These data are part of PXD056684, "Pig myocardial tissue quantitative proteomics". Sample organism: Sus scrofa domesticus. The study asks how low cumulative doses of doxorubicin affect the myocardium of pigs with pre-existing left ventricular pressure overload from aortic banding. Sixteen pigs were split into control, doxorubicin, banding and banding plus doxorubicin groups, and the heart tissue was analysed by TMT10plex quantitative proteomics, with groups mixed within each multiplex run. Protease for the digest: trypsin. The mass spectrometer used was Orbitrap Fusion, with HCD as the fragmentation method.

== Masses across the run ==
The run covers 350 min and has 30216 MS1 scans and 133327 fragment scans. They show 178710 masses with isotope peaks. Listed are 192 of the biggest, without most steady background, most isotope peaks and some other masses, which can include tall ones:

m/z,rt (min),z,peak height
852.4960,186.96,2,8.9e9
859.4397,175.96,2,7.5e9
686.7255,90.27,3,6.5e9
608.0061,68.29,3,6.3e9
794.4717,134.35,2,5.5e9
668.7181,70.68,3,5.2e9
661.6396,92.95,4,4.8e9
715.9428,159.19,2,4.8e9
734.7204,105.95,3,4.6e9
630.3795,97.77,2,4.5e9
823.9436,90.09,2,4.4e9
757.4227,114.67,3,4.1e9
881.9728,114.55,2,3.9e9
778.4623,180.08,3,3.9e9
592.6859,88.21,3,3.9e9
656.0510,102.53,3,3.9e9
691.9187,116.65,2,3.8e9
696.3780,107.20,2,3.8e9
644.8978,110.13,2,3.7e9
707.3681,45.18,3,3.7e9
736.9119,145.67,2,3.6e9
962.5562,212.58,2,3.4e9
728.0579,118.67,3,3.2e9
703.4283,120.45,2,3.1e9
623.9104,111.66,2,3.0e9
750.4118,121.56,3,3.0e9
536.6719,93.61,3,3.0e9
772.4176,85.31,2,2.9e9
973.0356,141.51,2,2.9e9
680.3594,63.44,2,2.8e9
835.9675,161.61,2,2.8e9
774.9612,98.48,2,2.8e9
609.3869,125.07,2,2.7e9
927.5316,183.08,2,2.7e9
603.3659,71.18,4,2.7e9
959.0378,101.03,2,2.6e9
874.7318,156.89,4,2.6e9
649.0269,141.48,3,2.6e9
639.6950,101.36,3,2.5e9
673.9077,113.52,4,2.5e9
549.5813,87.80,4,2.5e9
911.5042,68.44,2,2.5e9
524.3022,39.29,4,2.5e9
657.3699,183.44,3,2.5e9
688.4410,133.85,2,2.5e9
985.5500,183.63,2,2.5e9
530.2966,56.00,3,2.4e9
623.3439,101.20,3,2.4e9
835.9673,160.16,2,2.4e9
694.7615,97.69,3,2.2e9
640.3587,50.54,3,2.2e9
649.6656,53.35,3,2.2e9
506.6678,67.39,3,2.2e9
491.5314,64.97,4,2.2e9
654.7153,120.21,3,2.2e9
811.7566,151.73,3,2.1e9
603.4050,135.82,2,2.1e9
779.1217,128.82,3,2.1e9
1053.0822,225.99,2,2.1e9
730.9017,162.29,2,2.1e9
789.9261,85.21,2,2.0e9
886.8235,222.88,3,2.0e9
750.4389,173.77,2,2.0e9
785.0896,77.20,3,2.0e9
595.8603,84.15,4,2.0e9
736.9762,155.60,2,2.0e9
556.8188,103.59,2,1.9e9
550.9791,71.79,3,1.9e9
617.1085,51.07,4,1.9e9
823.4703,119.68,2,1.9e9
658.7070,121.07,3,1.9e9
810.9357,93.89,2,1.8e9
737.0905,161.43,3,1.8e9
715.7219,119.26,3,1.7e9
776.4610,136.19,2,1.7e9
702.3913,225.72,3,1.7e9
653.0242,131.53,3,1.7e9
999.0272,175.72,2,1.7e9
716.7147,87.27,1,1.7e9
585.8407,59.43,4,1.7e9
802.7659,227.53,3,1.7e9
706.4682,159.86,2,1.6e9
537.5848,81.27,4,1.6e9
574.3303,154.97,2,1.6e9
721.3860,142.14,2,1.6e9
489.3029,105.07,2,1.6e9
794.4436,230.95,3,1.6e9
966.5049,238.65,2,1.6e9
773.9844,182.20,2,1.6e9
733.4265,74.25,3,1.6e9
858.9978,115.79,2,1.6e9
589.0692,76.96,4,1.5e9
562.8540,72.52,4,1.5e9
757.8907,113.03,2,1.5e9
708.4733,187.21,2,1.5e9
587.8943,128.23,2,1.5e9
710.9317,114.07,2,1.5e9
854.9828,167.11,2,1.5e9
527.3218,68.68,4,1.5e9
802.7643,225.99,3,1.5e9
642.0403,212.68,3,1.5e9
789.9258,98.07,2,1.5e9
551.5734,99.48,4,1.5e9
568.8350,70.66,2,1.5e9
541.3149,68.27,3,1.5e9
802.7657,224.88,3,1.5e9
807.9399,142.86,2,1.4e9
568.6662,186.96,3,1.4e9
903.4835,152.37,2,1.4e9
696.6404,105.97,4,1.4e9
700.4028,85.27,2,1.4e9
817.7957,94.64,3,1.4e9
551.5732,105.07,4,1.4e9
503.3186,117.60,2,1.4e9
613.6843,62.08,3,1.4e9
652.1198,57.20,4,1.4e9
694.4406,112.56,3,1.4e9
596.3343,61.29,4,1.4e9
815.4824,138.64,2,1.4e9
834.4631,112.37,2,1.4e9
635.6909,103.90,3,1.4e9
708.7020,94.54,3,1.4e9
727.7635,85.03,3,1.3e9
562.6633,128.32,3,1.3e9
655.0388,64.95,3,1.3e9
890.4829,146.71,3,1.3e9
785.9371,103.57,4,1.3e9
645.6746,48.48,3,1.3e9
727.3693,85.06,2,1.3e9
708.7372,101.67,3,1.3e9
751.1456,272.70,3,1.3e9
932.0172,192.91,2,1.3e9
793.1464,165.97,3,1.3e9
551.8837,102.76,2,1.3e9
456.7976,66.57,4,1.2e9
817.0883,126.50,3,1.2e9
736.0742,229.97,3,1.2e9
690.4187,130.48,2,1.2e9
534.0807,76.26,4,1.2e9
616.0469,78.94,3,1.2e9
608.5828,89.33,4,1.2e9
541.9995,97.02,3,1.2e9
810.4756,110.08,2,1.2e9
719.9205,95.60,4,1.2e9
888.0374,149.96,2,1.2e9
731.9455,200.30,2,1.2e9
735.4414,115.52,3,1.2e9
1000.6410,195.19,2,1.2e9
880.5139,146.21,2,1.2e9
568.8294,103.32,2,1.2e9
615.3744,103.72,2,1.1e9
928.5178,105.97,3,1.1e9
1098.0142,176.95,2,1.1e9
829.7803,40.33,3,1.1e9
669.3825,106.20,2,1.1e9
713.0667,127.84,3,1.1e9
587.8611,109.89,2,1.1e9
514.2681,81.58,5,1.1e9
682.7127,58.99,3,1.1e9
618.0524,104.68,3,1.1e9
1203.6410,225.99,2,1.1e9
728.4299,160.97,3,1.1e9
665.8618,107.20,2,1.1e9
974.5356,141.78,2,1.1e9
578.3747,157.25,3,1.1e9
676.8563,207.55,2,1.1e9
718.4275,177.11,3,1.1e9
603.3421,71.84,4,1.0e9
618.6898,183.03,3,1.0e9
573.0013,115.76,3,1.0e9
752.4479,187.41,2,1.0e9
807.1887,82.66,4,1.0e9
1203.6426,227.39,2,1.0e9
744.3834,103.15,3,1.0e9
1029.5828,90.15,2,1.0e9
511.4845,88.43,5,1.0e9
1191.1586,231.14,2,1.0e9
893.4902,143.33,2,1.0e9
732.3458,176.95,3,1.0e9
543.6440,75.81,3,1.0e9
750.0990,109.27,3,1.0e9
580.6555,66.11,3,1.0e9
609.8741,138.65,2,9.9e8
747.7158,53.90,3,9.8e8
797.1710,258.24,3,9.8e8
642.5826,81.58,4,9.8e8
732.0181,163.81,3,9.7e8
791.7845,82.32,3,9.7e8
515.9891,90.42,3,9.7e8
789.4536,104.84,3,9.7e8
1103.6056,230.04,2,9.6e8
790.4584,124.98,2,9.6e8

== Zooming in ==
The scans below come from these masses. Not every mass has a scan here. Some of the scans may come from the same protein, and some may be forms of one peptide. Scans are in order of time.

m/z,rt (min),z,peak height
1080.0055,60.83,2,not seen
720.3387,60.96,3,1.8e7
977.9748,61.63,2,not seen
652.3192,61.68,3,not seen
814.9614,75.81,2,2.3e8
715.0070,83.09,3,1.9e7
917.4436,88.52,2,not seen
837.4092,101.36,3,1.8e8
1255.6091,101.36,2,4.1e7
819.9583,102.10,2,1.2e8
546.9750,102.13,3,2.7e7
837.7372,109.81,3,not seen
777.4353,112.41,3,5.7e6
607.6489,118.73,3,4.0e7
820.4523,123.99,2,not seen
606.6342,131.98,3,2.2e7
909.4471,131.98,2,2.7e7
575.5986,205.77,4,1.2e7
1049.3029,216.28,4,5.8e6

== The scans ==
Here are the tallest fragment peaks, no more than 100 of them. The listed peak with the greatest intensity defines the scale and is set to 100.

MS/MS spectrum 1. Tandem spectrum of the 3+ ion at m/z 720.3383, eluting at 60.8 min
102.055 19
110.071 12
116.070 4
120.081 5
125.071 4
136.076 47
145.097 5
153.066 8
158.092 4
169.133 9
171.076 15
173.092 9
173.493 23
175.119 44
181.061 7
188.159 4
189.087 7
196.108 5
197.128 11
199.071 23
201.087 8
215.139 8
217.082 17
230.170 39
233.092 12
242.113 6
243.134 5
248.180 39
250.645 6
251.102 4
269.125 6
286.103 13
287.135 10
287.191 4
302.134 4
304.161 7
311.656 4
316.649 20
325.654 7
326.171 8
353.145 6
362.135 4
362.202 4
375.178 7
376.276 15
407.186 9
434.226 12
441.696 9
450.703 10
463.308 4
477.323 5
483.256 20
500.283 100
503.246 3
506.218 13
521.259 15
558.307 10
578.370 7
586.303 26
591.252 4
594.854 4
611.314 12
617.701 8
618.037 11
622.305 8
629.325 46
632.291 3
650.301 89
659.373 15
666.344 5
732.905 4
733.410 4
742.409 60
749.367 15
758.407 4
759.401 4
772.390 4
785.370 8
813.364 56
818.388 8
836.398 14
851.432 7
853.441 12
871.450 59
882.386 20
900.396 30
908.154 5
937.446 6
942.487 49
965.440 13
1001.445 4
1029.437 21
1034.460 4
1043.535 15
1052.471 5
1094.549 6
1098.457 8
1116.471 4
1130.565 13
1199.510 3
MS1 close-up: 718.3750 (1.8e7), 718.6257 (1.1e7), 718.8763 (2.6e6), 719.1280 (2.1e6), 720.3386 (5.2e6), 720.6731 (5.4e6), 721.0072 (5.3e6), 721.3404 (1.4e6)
Leading candidate: [TMT6plex]-GM[Oxidation]SEYSESTAEIEPVER
How sure: confident, 99%
Next best: none found
Protein: Titin (A0A8D1CN76)
Peak identities: 102.055 (E immonium); 136.076 (Y immonium); 145.097 (int. TA-CO); 158.092 (y1-NH3); 169.133 (int. PV-CO); 171.076 (int. ST-H2O); 173.092 (int. TA); 175.119 (y1); 189.087 (int. ST); 197.128 (int. PV); 199.071 (int. SE-H2O); 201.087 (int. AE); 215.139 (int. EI-CO); 217.082 (int. SE); 230.170 (whole tag); 233.092 (int. YS-H2O); 243.134 (int. EI); 250.645 (y4^2); 251.102 (int. YS); 287.135 (y2-NH3); 287.191 (b1); 302.134 (int. TAE); 304.161 (y2); 326.171 (int. EPV); 434.226 (b2); 483.256 (y4-NH3); 500.283 (y4); 503.246 (b3-H2O); 521.259 (b3); 586.303 (b4-CH4SO); 611.314 (y5-H2O); 622.305 (a4); 629.325 (y5); 632.291 (b4-H2O); 650.301 (b4); 742.409 (y6); 749.367 (b5-CH4SO); 785.370 (a5); 813.364 (b5); 836.398 (b6-CH4SO); 853.441 (y7-H2O); 871.450 (y7); 882.386 (b6-H2O); 900.396 (b6); 942.487 (y8); 965.440 (b7-CH4SO); 1001.445 (a7); 1029.437 (b7); 1043.535 (y9); 1052.471 (b8-CH4SO); 1098.457 (b8-H2O); 1116.471 (b8); 1130.565 (y10); 1199.510 (b9-H2O)

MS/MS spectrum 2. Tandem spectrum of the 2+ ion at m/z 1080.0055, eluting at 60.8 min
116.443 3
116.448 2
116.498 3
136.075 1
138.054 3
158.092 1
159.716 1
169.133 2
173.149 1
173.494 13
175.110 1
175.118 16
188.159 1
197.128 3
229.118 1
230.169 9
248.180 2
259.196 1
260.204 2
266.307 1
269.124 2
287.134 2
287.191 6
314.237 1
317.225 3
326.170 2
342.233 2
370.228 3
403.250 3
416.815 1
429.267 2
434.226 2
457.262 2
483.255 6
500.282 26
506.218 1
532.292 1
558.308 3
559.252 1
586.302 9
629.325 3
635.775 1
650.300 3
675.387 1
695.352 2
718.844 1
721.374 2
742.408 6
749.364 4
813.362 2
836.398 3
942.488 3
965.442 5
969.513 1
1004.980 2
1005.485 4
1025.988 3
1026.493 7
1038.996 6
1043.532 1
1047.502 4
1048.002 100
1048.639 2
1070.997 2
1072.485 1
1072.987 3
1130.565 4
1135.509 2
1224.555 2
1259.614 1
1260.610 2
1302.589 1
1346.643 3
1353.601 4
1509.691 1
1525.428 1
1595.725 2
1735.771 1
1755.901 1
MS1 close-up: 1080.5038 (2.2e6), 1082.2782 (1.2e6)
The same neutral mass as scan 1, at another charge and at about the same time. The peaks in common include scan 1's b5, y1, y4, y5, y6, y8, y9 and y10.
Leading candidate: [TMT6plex]-GM[Oxidation]SEYSESTAEIEPVER
How sure: confident, 99%
Next best: none found
Protein: Titin (A0A8D1CN76)
Peak identities: 136.075 (Y immonium); 158.092 (y1-NH3); 175.118 (y1); 230.169 (whole tag); 259.196 (a1); 287.134 (y2-NH3); 287.191 (b1); 326.170 (int. EPV); 370.228 (b2-CH4SO); 434.226 (b2); 457.262 (b3-CH4SO); 483.255 (y4-NH3); 500.282 (y4); 586.302 (b4-CH4SO); 629.325 (y5); 650.300 (b4); 742.408 (y6); 749.364 (b5-CH4SO); 813.362 (b5); 836.398 (b6-CH4SO); 942.488 (y8); 965.442 (b7-CH4SO); 1043.532 (y9); 1048.002 (precursor-CH4SO^2); 1070.997 (precursor-H2O^2); 1130.565 (y10); 1224.555 (b10-CH4SO); 1259.614 (y11); 1260.610 (y11 13C); 1346.643 (y12); 1353.601 (b11-CH4SO); 1509.691 (y13); 1595.725 (b13-CH4SO)

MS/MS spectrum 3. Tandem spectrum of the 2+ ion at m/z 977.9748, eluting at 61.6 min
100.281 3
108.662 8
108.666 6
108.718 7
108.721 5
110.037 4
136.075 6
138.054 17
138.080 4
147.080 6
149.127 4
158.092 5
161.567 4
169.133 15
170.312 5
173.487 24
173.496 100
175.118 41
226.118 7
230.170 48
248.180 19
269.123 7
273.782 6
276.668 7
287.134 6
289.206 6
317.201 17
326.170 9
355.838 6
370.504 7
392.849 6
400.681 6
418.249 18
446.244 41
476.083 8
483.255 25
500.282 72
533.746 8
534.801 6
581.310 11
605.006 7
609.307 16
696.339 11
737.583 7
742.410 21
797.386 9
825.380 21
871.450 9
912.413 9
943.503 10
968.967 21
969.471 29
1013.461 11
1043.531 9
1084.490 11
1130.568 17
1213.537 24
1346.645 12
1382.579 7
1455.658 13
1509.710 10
Against scan 1, this peptide measures about 204.06 Da lighter. Recurring here: scan 1's y1, y4, y6, y7, y9 and y10. Moved by the same mass: that scan's b3 to 317.201 (b1 here), b4 to 446.244 (b2 here), b5 to 609.307 (b3 here), b6 to 696.339 (b4 here), b7 to 825.380 (b5 here).
Leading candidate: [TMT6plex]-SEYSESTAEIEPVER
How sure: confident, 99%
Next best: none found
Protein: Titin (A0A8D1CN76)
Peak identities: 136.075 (Y immonium); 158.092 (y1-NH3); 175.118 (y1); 230.170 (whole tag); 287.134 (y2-NH3); 289.206 (a1); 317.201 (b1); 326.170 (int. EPV); 418.249 (a2); 446.244 (b2); 483.255 (y4-NH3); 500.282 (y4); 581.310 (a3); 609.307 (b3); 696.339 (b4); 742.410 (y6); 797.386 (a5); 825.380 (b5); 871.450 (y7); 912.413 (b6); 968.967 (precursor-H2O^2); 969.471 (precursor-NH3^2); 1013.461 (b7); 1043.531 (y9); 1084.490 (b8); 1130.568 (y10); 1213.537 (b9); 1346.645 (y12); 1455.658 (b11); 1509.710 (y13)

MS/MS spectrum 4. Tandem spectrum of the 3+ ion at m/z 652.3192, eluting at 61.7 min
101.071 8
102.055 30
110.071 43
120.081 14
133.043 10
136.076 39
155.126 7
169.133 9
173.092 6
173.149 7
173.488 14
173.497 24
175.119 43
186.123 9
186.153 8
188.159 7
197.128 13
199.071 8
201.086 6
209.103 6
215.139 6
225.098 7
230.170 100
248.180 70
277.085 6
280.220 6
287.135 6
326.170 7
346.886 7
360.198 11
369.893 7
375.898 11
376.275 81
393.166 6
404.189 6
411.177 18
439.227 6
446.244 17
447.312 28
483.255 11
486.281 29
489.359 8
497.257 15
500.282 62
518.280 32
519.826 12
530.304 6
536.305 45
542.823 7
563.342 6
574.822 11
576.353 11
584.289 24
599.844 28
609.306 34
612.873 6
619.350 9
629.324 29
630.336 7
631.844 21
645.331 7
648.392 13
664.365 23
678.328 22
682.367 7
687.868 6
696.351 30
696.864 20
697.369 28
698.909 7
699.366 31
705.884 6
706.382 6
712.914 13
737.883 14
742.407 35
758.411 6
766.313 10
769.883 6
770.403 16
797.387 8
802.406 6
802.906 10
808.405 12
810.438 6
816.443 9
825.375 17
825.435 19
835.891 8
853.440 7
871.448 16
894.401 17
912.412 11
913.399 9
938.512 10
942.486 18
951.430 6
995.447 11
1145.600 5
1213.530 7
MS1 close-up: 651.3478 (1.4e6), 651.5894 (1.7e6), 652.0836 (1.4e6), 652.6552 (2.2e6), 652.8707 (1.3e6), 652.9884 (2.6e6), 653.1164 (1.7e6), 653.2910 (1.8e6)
The same neutral mass as scan 3, in a different charge state and at about the same time. Shared peaks include scan 3's b3, b5, b6, b9, y1, y4, y6 and y7.
Leading candidate: [TMT6plex]-SEYSESTAEIEPVER
How sure: confident, 99%
Next best: none found
Protein: Titin (A0A8D1CN76)
Peak identities: 102.055 (E immonium); 136.076 (Y immonium); 175.119 (y1); 230.170 (whole tag); 287.135 (y2-NH3); 326.170 (int. EPV); 446.244 (b2); 483.255 (y4-NH3); 500.282 (y4); 609.306 (b3); 629.324 (y5); 678.328 (b4-H2O); 742.407 (y6); 797.387 (a5); 825.375 (b5); 853.440 (y7-H2O); 871.448 (y7); 894.401 (b6-H2O); 912.412 (b6); 942.486 (y8); 995.447 (b7-H2O); 1213.530 (b9)

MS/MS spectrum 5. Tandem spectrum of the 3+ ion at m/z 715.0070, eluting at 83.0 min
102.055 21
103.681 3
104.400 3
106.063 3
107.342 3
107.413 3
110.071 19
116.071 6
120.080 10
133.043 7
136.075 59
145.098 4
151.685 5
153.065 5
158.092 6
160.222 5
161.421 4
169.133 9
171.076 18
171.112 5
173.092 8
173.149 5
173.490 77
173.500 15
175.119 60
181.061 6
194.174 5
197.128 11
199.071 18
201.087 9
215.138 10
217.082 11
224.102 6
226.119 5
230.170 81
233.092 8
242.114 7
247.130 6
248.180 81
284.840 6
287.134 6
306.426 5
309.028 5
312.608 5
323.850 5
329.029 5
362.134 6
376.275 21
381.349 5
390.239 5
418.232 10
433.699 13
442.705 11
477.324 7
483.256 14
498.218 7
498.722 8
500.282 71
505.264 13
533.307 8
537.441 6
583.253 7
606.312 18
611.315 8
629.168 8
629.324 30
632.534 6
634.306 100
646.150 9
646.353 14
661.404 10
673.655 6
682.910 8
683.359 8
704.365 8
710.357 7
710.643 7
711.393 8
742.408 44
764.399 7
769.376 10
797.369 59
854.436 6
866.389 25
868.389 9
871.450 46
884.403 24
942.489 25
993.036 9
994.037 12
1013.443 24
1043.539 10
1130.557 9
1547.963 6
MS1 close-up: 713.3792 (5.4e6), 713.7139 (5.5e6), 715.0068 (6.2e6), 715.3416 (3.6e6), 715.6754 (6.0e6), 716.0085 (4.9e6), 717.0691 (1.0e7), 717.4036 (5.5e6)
Relative to scan 1, this peptide measures about 15.99 Da lighter. Recurring here: that scan's y1, y4, y5, y6, y7, y8 and y9. Moved by the same mass: that scan's b2 to 418.232, b3 to 505.264, b4 to 634.306, b5 to 797.369, b6 to 884.403.
Leading candidate: [TMT6plex]-GMSEYSESTAEIEPVER
How sure: confident, 99%
Next best: none found
Protein: Titin (A0A8D1CN76)
Peak identities: 102.055 (E immonium); 136.075 (Y immonium); 145.098 (int. TA-CO); 158.092 (y1-NH3); 169.133 (int. PV-CO); 173.092 (int. TA); 175.119 (y1); 197.128 (int. PV); 199.071 (int. SE-H2O); 201.087 (int. AE); 217.082 (int. SE); 230.170 (whole tag); 287.134 (y2-NH3); 390.239 (a2); 418.232 (b2); 483.256 (y4-NH3); 500.282 (y4); 505.264 (b3); 606.312 (a4); 611.315 (y5-H2O); 629.324 (y5); 634.306 (b4); 742.408 (y6); 769.376 (a5); 797.369 (b5); 866.389 (b6-H2O); 871.450 (y7); 884.403 (b6); 942.489 (y8); 1013.443 (b7); 1043.539 (y9)

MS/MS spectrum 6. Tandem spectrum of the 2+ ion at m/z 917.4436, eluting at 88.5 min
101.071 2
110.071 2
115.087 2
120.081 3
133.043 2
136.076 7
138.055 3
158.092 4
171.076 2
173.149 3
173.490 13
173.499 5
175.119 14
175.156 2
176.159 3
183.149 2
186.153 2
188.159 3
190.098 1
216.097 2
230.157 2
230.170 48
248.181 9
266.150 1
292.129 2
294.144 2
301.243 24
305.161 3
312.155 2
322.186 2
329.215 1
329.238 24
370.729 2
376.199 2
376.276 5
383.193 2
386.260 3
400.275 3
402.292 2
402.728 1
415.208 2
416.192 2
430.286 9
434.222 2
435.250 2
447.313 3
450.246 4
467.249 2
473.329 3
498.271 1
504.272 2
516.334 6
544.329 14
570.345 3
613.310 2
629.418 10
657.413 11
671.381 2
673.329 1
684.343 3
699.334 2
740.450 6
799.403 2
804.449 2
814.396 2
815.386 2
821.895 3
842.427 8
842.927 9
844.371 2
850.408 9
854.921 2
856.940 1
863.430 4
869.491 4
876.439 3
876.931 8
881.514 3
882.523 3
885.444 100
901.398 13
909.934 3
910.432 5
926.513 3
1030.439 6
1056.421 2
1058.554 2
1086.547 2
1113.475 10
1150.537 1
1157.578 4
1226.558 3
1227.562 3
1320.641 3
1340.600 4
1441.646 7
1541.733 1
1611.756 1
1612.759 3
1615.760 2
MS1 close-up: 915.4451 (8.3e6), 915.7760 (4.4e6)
Leading candidate: [TMT6plex]-VTNLM[Oxidation]EGC[Carbamidomethyl]AYQFR
How sure: confident, 99%
Next best: none found
Protein: Titin (A0A8D1CN76)
Peak identities: 101.071 (Q immonium); 120.081 (F immonium); 133.043 (C(cam) immonium); 136.076 (Y immonium); 158.092 (y1-NH3); 175.119 (y1); 230.170 (whole tag); 301.243 (a1); 305.161 (y2-NH3); 322.186 (y2); 329.238 (b1); 402.292 (a2); 430.286 (b2); 450.246 (y3); 516.334 (a3); 544.329 (b3); 613.310 (y4); 629.418 (a4); 657.413 (b4); 684.343 (y5); 740.450 (b5-CH4SO); 804.449 (b5); 844.371 (y6); 869.491 (b6-CH4SO); 885.444 (precursor-CH4SO^2); 901.398 (y7); 926.513 (b7-CH4SO); 1030.439 (y8); 1086.547 (b8-CH4SO); 1113.475 (y9-CH4SO); 1150.537 (b8); 1157.578 (b9-CH4SO); 1226.558 (y10-CH4SO); 1227.562 (y10-CH4SO 13C); 1320.641 (b10-CH4SO); 1340.600 (y11-CH4SO); 1441.646 (y12-CH4SO)

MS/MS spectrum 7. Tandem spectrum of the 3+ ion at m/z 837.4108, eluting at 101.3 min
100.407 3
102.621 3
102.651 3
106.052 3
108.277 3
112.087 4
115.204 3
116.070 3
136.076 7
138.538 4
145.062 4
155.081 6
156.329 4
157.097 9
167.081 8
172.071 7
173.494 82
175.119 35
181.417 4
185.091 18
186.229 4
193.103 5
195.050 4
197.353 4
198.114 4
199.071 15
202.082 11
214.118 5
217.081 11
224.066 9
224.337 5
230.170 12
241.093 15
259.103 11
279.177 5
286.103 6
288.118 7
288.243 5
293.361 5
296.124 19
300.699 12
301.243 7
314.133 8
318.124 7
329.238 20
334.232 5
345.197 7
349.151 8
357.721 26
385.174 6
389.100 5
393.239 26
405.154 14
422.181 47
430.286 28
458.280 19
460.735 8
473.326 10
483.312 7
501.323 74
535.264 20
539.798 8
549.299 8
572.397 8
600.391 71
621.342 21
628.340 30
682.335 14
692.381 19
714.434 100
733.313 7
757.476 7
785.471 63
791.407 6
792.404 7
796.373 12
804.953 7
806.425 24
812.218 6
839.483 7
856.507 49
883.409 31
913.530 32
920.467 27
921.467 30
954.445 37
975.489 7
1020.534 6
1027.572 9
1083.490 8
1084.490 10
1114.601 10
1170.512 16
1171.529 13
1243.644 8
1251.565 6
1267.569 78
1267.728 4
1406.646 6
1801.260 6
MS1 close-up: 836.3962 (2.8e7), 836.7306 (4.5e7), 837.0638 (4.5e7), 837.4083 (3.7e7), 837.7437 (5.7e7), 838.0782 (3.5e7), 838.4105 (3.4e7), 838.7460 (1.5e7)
Leading candidate: [TMT6plex]-VTAVNAAGNSEPSEASNFISC[Carbamidomethyl]R
How sure: confident, 99%
Next best: none found
Protein: Titin (A0A8D1CN76)
Peak identities: 112.087 (R-NH3 immonium); 157.097 (int. PS-CO); 167.081 (int. PS-H2O); 172.071 (int. GN); 175.119 (y1); 185.091 (int. PS); 199.071 (int. SE-H2O); 202.082 (int. NS); 214.118 (int. VN); 217.081 (int. SE); 230.170 (whole tag); 241.093 (int. GNS-H2O); 259.103 (int. GNS); 288.118 (int. SEA); 296.124 (int. SEP-H2O); 301.243 (a1); 314.133 (int. SEP); 318.124 (y2-NH3); 329.238 (b1); 349.151 (int. SNF); 385.174 (int. PSEA); 405.154 (y3-NH3); 422.181 (y3); 430.286 (b2); 473.326 (a3); 483.312 (b3-H2O); 501.323 (b3); 535.264 (y4); 572.397 (a4); 600.391 (b4); 682.335 (y5); 714.434 (b5); 757.476 (a6); 785.471 (b6); 796.373 (y6); 839.483 (b7-NH3); 856.507 (b7); 883.409 (y7); 913.530 (b8); 954.445 (y8); 1027.572 (b9); 1083.490 (y9); 1084.490 (y9 13C); 1114.601 (b10); 1170.512 (y10); 1243.644 (b11); 1267.569 (y11)

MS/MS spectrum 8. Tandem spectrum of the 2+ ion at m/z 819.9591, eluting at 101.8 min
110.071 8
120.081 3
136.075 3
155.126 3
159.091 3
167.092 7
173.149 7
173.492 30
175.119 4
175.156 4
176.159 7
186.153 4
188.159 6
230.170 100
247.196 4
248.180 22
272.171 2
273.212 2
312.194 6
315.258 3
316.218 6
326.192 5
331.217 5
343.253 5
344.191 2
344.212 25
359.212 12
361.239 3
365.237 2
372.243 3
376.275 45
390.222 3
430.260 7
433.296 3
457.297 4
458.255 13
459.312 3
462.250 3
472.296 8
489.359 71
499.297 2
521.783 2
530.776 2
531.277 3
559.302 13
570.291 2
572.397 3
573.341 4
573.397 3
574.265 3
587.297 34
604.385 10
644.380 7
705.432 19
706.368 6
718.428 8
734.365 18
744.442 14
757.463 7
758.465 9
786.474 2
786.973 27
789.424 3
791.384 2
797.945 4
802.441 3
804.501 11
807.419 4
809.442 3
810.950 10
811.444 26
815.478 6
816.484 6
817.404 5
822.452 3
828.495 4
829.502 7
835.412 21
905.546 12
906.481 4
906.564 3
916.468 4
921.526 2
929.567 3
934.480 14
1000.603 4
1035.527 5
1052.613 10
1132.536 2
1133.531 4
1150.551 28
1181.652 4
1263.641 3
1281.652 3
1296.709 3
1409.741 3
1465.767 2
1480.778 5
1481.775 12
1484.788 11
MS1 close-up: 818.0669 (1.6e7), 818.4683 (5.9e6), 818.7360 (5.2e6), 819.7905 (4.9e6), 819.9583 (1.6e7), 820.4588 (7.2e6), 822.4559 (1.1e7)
Leading candidate: [TMT6plex]-NNEFTVTDLK[TMT6plex]
How sure: confident, 99%
Next best: none found
Protein: Titin (A0A8D1CN76)
Peak identities: 120.081 (F immonium); 230.170 (whole tag); 316.218 (a1); 344.212 (b1); 376.275 (y1); 430.260 (a2); 458.255 (b2); 489.359 (y2); 559.302 (a3); 587.297 (b3); 604.385 (y3); 705.432 (y4); 706.368 (a4); 734.365 (b4); 804.501 (y5); 807.419 (a5); 810.950 (precursor-H2O^2); 811.444 (precursor-NH3^2); 817.404 (b5-H2O); 835.412 (b5); 905.546 (y6); 906.481 (a6); 916.468 (b6-H2O); 934.480 (b6); 1035.527 (b7); 1052.613 (y7); 1132.536 (b8-H2O); 1133.531 (b8-NH3); 1150.551 (b8); 1181.652 (y8); 1263.641 (b9)

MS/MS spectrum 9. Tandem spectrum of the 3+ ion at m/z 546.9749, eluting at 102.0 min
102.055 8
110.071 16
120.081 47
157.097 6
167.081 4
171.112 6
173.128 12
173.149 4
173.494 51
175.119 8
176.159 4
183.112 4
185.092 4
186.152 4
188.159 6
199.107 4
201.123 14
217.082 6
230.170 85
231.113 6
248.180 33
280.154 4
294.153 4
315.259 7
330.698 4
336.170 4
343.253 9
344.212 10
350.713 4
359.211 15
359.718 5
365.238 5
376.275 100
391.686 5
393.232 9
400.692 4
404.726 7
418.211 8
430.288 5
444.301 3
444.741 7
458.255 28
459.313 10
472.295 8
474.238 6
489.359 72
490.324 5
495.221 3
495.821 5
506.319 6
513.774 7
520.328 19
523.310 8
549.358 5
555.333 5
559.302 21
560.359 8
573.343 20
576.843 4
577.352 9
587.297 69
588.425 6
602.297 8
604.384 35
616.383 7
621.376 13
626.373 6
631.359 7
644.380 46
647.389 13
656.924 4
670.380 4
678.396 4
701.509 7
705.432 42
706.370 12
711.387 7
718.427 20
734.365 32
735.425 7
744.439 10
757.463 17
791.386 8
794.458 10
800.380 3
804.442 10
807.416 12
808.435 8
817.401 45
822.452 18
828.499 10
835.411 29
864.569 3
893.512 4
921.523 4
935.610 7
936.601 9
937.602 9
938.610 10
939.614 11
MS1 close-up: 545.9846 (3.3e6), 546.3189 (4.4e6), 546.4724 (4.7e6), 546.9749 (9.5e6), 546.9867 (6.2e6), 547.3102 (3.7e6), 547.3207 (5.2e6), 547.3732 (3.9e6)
The same neutral mass as scan 8, at another charge and at about the same time. The peaks in common include that scan's b2, b3, b4, b5, y1, y2, y3 and y4.
Leading candidate: [TMT6plex]-NNEFTVTDLK[TMT6plex]
How sure: confident, 99%
Next best: none found
Protein: Titin (A0A8D1CN76)
Peak identities: 102.055 (E immonium); 120.081 (F immonium); 230.170 (whole tag); 344.212 (b1); 376.275 (y1); 458.255 (b2); 489.359 (y2); 559.302 (a3); 587.297 (b3); 604.384 (y3); 705.432 (y4); 706.370 (a4); 734.365 (b4); 807.416 (a5); 817.401 (b5-H2O); 835.411 (b5)
Probably mixed in: [TMT6plex]-EITALAPSTM[Oxidation]K[TMT6plex], charge 3, m/z 545.98; its peaks: 472.295 (b2); 523.310 (y2); 573.343 (b3); 644.380 (b4); 711.387 (y4); 757.463 (b5); 828.499 (b6)

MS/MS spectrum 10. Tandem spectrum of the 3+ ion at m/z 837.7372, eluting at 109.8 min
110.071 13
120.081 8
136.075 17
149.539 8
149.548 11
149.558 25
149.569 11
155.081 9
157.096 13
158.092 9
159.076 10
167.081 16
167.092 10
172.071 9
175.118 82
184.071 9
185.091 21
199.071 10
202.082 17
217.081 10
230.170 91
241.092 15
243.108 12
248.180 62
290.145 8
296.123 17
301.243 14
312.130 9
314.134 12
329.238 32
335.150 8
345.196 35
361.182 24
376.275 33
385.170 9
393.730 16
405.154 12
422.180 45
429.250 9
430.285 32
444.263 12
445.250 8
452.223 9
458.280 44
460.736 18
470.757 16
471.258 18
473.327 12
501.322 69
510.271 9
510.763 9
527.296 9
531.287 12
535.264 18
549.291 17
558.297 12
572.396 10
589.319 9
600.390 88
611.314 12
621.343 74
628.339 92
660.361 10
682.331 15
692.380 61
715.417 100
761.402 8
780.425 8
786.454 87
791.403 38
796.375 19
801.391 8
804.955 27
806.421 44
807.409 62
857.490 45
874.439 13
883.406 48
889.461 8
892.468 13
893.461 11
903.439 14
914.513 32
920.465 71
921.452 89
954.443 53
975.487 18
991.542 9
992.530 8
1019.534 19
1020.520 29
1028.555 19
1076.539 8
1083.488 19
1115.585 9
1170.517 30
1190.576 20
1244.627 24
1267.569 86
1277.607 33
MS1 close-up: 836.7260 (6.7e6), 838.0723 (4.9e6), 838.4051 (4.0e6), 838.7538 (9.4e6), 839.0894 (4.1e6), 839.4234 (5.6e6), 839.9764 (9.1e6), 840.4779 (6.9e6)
Relative to scan 7, this peptide measures about 0.98 Da heavier. The peaks in common include scan 7's y4, y5, y6, y7, y8, y9, y10 and y11. Shifted by that mass: scan 7's b5 to 715.417, b6 to 786.454, b7 to 857.490, b8 to 914.513, b9 to 1028.555.
Leading candidate: [TMT6plex]-VTAVN[Deamidated]AAGNSEPSEASNFISC[Carbamidomethyl]R
How sure: confident, 99%
Next best: none found
Protein: Titin (A0A8D1CN76)
Peak identities: 120.081 (F immonium); 158.092 (y1-NH3); 175.118 (y1); 230.170 (whole tag); 243.108 (int. AGN); 296.123 (int. SEP-H2O); 301.243 (a1); 314.134 (int. SEP); 329.238 (b1); 335.150 (y2); 385.170 (int. PSEA); 405.154 (y3-NH3); 422.180 (y3); 430.285 (b2); 473.327 (a3); 501.322 (b3); 535.264 (y4); 572.396 (a4); 600.390 (b4); 682.331 (y5); 715.417 (b5); 786.454 (b6); 796.375 (y6); 857.490 (b7); 883.406 (y7); 914.513 (b8); 954.443 (y8); 1028.555 (b9); 1083.488 (y9); 1115.585 (b10); 1170.517 (y10); 1244.627 (b11); 1267.569 (y11)

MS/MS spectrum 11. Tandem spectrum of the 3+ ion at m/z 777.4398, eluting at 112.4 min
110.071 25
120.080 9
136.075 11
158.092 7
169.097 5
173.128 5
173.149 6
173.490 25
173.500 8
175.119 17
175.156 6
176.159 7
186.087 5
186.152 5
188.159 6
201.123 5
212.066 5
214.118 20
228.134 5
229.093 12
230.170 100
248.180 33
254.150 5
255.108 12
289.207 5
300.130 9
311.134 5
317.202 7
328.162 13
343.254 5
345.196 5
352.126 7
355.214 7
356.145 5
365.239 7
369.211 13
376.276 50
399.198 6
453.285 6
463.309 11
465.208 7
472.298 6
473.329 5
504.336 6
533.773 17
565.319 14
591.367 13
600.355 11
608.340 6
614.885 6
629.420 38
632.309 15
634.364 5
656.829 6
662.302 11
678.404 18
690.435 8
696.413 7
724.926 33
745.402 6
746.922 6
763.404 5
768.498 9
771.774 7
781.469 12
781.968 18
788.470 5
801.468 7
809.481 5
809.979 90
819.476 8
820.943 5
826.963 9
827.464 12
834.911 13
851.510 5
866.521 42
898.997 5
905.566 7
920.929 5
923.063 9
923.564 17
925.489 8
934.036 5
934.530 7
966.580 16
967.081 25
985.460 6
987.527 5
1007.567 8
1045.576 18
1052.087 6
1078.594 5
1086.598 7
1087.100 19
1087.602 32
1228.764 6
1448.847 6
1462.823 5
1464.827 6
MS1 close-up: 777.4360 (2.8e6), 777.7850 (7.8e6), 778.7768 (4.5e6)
Leading candidate: [TMT6plex]-SFTIPSRPGIPEEVGASK[TMT6plex]
How sure: confident, 99%
Next best: none found
Protein: Titin (A0A8D1CN76)
Peak identities: 120.080 (F immonium); 230.170 (whole tag); 289.207 (a1); 317.202 (b1); 376.276 (y1); 463.309 (y2); 565.319 (b3); 591.367 (y4); 608.340 (y10^2); 678.404 (b4); 690.435 (y5); 771.774 (precursor-NH3^3); 801.468 (y6-H2O); 819.476 (y6); 820.943 (b13^2); 826.963 (y14^2); 827.464 (y14^2 13C); 898.997 (b15^2); 934.036 (y16^2); 934.530 (y16^2 13C); 1007.567 (y17^2); 1045.576 (y8)

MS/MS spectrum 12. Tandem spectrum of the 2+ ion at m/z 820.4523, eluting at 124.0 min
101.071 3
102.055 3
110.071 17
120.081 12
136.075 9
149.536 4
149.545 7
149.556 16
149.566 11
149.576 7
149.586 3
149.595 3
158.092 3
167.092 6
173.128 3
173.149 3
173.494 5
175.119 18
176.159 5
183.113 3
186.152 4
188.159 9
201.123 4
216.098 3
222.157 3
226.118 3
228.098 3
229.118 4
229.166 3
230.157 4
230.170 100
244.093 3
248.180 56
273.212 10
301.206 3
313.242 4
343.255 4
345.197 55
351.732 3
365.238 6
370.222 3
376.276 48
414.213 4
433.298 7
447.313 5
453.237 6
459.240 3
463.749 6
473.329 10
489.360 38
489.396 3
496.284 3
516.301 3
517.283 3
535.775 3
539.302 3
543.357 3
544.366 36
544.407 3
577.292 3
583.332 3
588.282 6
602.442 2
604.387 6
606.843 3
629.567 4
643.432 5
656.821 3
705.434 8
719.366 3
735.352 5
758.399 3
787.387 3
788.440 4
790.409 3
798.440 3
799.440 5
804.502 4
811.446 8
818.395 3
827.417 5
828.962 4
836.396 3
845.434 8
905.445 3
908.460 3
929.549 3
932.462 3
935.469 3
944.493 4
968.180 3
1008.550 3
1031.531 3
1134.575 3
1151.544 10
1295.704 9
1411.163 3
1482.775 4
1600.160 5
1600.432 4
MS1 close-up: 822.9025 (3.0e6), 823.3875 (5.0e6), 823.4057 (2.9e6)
Against scan 8, the neutral mass is about 0.99 Da heavier. Shared peaks include that scan's y1, y2, y3, y4 and y5. Shifted by that mass: scan 8's b1 to 345.197, b2 to 459.240, b3 to 588.282, b4 to 735.352, b5 to 836.396.
Leading candidate: [TMT6plex]-N[Deamidated]NEFTVTDLK[TMT6plex]
How sure: confident, 99%
Next best: none found
Protein: Titin (A0A8D1CN76)
Peak identities: 102.055 (E immonium); 120.081 (F immonium); 230.170 (whole tag); 345.197 (b1); 376.276 (y1); 459.240 (b2); 489.360 (y2); 588.282 (b3); 604.387 (y3); 705.434 (y4); 735.352 (b4); 804.502 (y5); 811.446 (precursor-H2O^2); 818.395 (b5-H2O); 836.396 (b5); 935.469 (b6); 1151.544 (b8); 1295.704 (y9)

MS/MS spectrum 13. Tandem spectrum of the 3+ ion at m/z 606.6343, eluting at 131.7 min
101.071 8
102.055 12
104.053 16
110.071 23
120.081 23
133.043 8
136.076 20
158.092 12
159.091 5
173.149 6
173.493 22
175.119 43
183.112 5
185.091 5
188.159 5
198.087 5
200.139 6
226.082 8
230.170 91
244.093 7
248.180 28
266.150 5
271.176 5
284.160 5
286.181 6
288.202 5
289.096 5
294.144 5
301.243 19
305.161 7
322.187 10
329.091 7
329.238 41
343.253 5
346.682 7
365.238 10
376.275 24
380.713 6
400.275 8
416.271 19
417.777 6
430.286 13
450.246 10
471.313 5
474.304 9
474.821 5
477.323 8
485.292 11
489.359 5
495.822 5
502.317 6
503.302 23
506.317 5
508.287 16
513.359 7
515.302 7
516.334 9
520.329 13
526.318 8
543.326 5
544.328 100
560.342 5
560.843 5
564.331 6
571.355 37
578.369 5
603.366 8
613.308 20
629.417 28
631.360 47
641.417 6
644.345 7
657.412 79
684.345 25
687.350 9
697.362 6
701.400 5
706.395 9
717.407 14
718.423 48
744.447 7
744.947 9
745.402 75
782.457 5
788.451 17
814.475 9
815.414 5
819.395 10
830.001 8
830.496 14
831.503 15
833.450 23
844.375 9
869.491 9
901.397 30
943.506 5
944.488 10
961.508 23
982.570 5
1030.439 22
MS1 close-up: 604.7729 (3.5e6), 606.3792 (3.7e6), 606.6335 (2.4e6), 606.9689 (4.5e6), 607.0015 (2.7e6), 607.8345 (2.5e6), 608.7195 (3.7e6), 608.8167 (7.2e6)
Compared with scan 6, the neutral mass is about 15.99 Da lighter. The peaks in common include scan 6's y1, y2, y3, y4, y5, y6, y7 and y8. Shifted by that mass: scan 6's b5 to 788.451.
Leading candidate: [TMT6plex]-VTNLMEGC[Carbamidomethyl]AYQFR
How sure: confident, 99%
Next best: none found
Protein: Titin (A0A8D1CN76)
Peak identities: 101.071 (Q immonium); 102.055 (E immonium); 104.053 (M immonium); 120.081 (F immonium); 133.043 (C(cam) immonium); 136.076 (Y immonium); 158.092 (y1-NH3); 175.119 (y1); 230.170 (whole tag); 289.096 (int. GC[Carbamidomethyl]A); 301.243 (a1); 305.161 (y2-NH3); 322.187 (y2); 329.238 (b1); 430.286 (b2); 450.246 (y3); 516.334 (a3); 526.318 (b3-H2O); 544.328 (b3); 613.308 (y4); 629.417 (a4); 657.412 (b4); 684.345 (y5); 788.451 (b5); 844.375 (y6); 901.397 (y7); 1030.439 (y8)
Probably mixed in: [TMT6plex]-VSSQNIQDFPSVLR, charge 3, m/z 607.00; its peaks: 288.202 (y2); 416.271 (b2); 474.304 (y4); 503.302 (b3); 571.355 (y5); 631.360 (b4); 718.423 (y6); 745.402 (b5); 833.450 (y7); 961.508 (y8)

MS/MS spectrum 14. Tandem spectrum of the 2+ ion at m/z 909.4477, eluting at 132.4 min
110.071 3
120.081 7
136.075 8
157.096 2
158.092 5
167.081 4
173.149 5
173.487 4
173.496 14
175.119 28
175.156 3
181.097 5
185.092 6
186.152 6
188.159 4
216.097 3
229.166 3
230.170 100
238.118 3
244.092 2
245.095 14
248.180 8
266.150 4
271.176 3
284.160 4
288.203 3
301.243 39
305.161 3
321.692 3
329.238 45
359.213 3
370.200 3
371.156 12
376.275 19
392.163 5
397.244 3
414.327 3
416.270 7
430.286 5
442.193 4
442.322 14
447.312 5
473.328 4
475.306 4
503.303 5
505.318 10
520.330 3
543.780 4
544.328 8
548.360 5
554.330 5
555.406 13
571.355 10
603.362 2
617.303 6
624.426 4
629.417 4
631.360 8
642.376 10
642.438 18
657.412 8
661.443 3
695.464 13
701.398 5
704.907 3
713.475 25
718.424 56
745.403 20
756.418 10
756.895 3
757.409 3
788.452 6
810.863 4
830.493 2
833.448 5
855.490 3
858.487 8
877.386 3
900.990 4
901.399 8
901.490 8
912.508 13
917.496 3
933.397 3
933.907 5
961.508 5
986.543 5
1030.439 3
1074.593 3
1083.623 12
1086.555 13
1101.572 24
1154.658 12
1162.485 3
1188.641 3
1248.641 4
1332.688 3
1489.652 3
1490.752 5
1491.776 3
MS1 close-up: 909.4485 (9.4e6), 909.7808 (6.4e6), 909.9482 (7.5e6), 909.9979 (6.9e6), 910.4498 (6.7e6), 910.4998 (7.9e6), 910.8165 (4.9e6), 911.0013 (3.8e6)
Same neutral mass as scan 13, at another charge. Recurring here: scan 13's b1, b2, b3, b4, b5, y1, y7 and y8.
Leading candidate: [TMT6plex]-VTNLMEGC[Carbamidomethyl]AYQFR
How sure: confident, 99%
Next best: none found
Protein: Titin (A0A8D1CN76)
Peak identities: 120.081 (F immonium); 136.075 (Y immonium); 158.092 (y1-NH3); 175.119 (y1); 230.170 (whole tag); 301.243 (a1); 305.161 (y2-NH3); 329.238 (b1); 430.286 (b2); 544.328 (b3); 629.417 (a4); 657.412 (b4); 788.452 (b5); 901.399 (y7); 917.496 (b6); 1030.439 (y8); 1489.652 (y12)
Probably mixed in: [TMT6plex]-VSSQNIQDFPSVLR, charge 2, m/z 910.00; its peaks: 288.203 (y2); 416.270 (b2); 503.303 (b3); 571.355 (y5); 631.360 (b4); 718.424 (y6); 745.403 (b5); 833.448 (y7); 858.487 (b6); 961.508 (y8); 986.543 (b7); 1074.593 (y9); 1101.572 (b8); 1188.641 (y10); 1248.641 (b9); 1490.752 (y13)

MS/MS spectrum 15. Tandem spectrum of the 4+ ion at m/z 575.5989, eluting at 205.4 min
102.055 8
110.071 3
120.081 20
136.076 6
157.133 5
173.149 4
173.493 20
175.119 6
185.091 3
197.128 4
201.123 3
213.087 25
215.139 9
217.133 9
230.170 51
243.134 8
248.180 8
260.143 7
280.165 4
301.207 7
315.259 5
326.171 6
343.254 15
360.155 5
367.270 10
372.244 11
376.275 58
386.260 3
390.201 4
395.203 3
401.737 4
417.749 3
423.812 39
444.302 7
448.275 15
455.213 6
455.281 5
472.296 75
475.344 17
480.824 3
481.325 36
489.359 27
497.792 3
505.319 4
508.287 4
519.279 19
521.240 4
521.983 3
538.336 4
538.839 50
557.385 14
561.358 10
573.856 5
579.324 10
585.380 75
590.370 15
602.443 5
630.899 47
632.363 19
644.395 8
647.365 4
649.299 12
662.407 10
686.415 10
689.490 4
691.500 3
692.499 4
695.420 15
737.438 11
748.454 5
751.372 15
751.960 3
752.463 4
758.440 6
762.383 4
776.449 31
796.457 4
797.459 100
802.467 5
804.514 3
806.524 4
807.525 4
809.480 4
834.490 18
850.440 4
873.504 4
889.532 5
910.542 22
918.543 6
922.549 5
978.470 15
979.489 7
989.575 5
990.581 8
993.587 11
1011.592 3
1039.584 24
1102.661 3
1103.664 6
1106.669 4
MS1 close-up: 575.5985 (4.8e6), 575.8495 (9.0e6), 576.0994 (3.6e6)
Leading candidate: [TMT6plex]-LEIPDLELADDLK[TMT6plex]K[TMT6plex]
How sure: confident, 99%
Next best: none found
Protein: Titin (A0A8D1CN76)
Peak identities: 102.055 (E immonium); 185.091 (int. PD-CO); 213.087 (int. PD); 215.139 (int. EI-CO); 230.170 (whole tag); 243.134 (int. EI); 315.259 (a1); 326.171 (int. IPD); 343.254 (b1); 367.270 (y2^2); 376.275 (y1); 423.812 (y3^2); 444.302 (a2); 455.213 (int. EIPD); 472.296 (b2); 481.325 (y4^2); 538.839 (y5^2); 557.385 (a3); 585.380 (b3); 630.899 (y7^2); 686.415 (y8-H2O^2); 695.420 (y8^2); 751.960 (y9^2); 752.463 (y9^2 13C); 797.459 (b5); 809.480 (y10^2); 910.542 (b6); 1011.592 (a7); 1039.584 (b7)

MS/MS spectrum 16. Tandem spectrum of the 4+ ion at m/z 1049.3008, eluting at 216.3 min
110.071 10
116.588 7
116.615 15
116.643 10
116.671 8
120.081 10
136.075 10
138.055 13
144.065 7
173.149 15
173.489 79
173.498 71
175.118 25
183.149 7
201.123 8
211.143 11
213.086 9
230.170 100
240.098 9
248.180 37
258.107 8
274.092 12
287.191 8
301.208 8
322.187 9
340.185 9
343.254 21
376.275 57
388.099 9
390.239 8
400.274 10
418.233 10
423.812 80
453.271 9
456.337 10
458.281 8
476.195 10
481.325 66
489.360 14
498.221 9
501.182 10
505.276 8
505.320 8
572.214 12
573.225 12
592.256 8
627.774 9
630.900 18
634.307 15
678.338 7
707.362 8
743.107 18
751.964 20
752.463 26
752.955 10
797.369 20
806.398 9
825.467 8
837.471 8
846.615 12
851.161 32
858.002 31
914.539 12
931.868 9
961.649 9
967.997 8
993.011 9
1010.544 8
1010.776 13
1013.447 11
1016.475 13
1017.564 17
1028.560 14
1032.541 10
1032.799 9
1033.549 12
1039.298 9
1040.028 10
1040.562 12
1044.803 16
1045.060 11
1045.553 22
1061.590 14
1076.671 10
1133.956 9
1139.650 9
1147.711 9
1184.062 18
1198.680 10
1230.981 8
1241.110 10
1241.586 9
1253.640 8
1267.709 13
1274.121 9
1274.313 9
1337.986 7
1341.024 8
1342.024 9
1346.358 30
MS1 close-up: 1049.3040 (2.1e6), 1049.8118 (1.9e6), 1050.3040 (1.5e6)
Against scan 15, the neutral mass is about 1894.81 Da heavier. The peaks in common include that scan's y1, y3^2, y4^2, y7^2 and y9^2.
Leading candidate: [TMT6plex]-GMSEYSESTAEIEPVERLEIPDLELADDLK[TMT6plex]K[TMT6plex]
How sure: confident, 98%
Next best: none found
Protein: Titin (A0A8D1CN76)
Peak identities: 136.075 (Y immonium); 230.170 (whole tag); 287.191 (b1); 340.185 (int. IEP); 376.275 (y1); 390.239 (a2); 418.233 (b2); 423.812 (y3^2); 453.271 (int. LEIP); 481.325 (y4^2); 630.900 (y7^2); 634.307 (b4); 751.964 (y9^2); 752.463 (y9^2 13C); 797.369 (b5); 846.615 (y3); 851.161 (y18^3); 858.002 (y11^2); 914.539 (y12^2); 931.868 (y20^3); 961.649 (y4); 1013.447 (b7); 1044.803 (precursor-H2O^4); 1045.060 (precursor-NH3^4); 1076.671 (y5); 1147.711 (y6); 1184.062 (b19^2)

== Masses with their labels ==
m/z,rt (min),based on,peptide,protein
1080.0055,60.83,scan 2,[TMT6plex]-GM[Oxidation]SEYSESTAEIEPVER,Titin (A0A8D1CN76)
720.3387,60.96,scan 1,[TMT6plex]-GM[Oxidation]SEYSESTAEIEPVER,Titin (A0A8D1CN76)
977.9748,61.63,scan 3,[TMT6plex]-SEYSESTAEIEPVER,Titin (A0A8D1CN76)
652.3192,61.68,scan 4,[TMT6plex]-SEYSESTAEIEPVER,Titin (A0A8D1CN76)
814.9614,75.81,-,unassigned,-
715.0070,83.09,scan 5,[TMT6plex]-GMSEYSESTAEIEPVER,Titin (A0A8D1CN76)
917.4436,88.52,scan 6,[TMT6plex]-VTNLM[Oxidation]EGC[Carbamidomethyl]AYQFR,Titin (A0A8D1CN76)
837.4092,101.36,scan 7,[TMT6plex]-VTAVNAAGNSEPSEASNFISC[Carbamidomethyl]R,Titin (A0A8D1CN76)
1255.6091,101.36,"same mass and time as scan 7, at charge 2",[TMT6plex]-VTAVNAAGNSEPSEASNFISC[Carbamidomethyl]R,Titin (A0A8D1CN76)
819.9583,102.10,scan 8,[TMT6plex]-NNEFTVTDLK[TMT6plex],Titin (A0A8D1CN76)
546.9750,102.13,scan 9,[TMT6plex]-NNEFTVTDLK[TMT6plex],Titin (A0A8D1CN76)
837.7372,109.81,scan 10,[TMT6plex]-VTAVN[Deamidated]AAGNSEPSEASNFISC[Carbamidomethyl]R,Titin (A0A8D1CN76)
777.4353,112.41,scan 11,[TMT6plex]-SFTIPSRPGIPEEVGASK[TMT6plex],Titin (A0A8D1CN76)
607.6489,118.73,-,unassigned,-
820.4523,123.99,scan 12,[TMT6plex]-N[Deamidated]NEFTVTDLK[TMT6plex],Titin (A0A8D1CN76)
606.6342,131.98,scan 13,[TMT6plex]-VTNLMEGC[Carbamidomethyl]AYQFR,Titin (A0A8D1CN76)
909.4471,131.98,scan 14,[TMT6plex]-VTNLMEGC[Carbamidomethyl]AYQFR,Titin (A0A8D1CN76)
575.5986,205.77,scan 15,[TMT6plex]-LEIPDLELADDLK[TMT6plex]K[TMT6plex],Titin (A0A8D1CN76)
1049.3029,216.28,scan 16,[TMT6plex]-GMSEYSESTAEIEPVERLEIPDLELADDLK[TMT6plex]K[TMT6plex],Titin (A0A8D1CN76)

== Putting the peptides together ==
- Scans 1, 2, 3, 4, 5, 6, 7, 8, 9, 10, 11, 12, 13, 14, 15 and 16: 8 peptides of Titin (A0A8D1CN76). These scans cover residues 22833-22850, 22899-22933, 22996-23005 and 23021-23051 of its 27023 residues.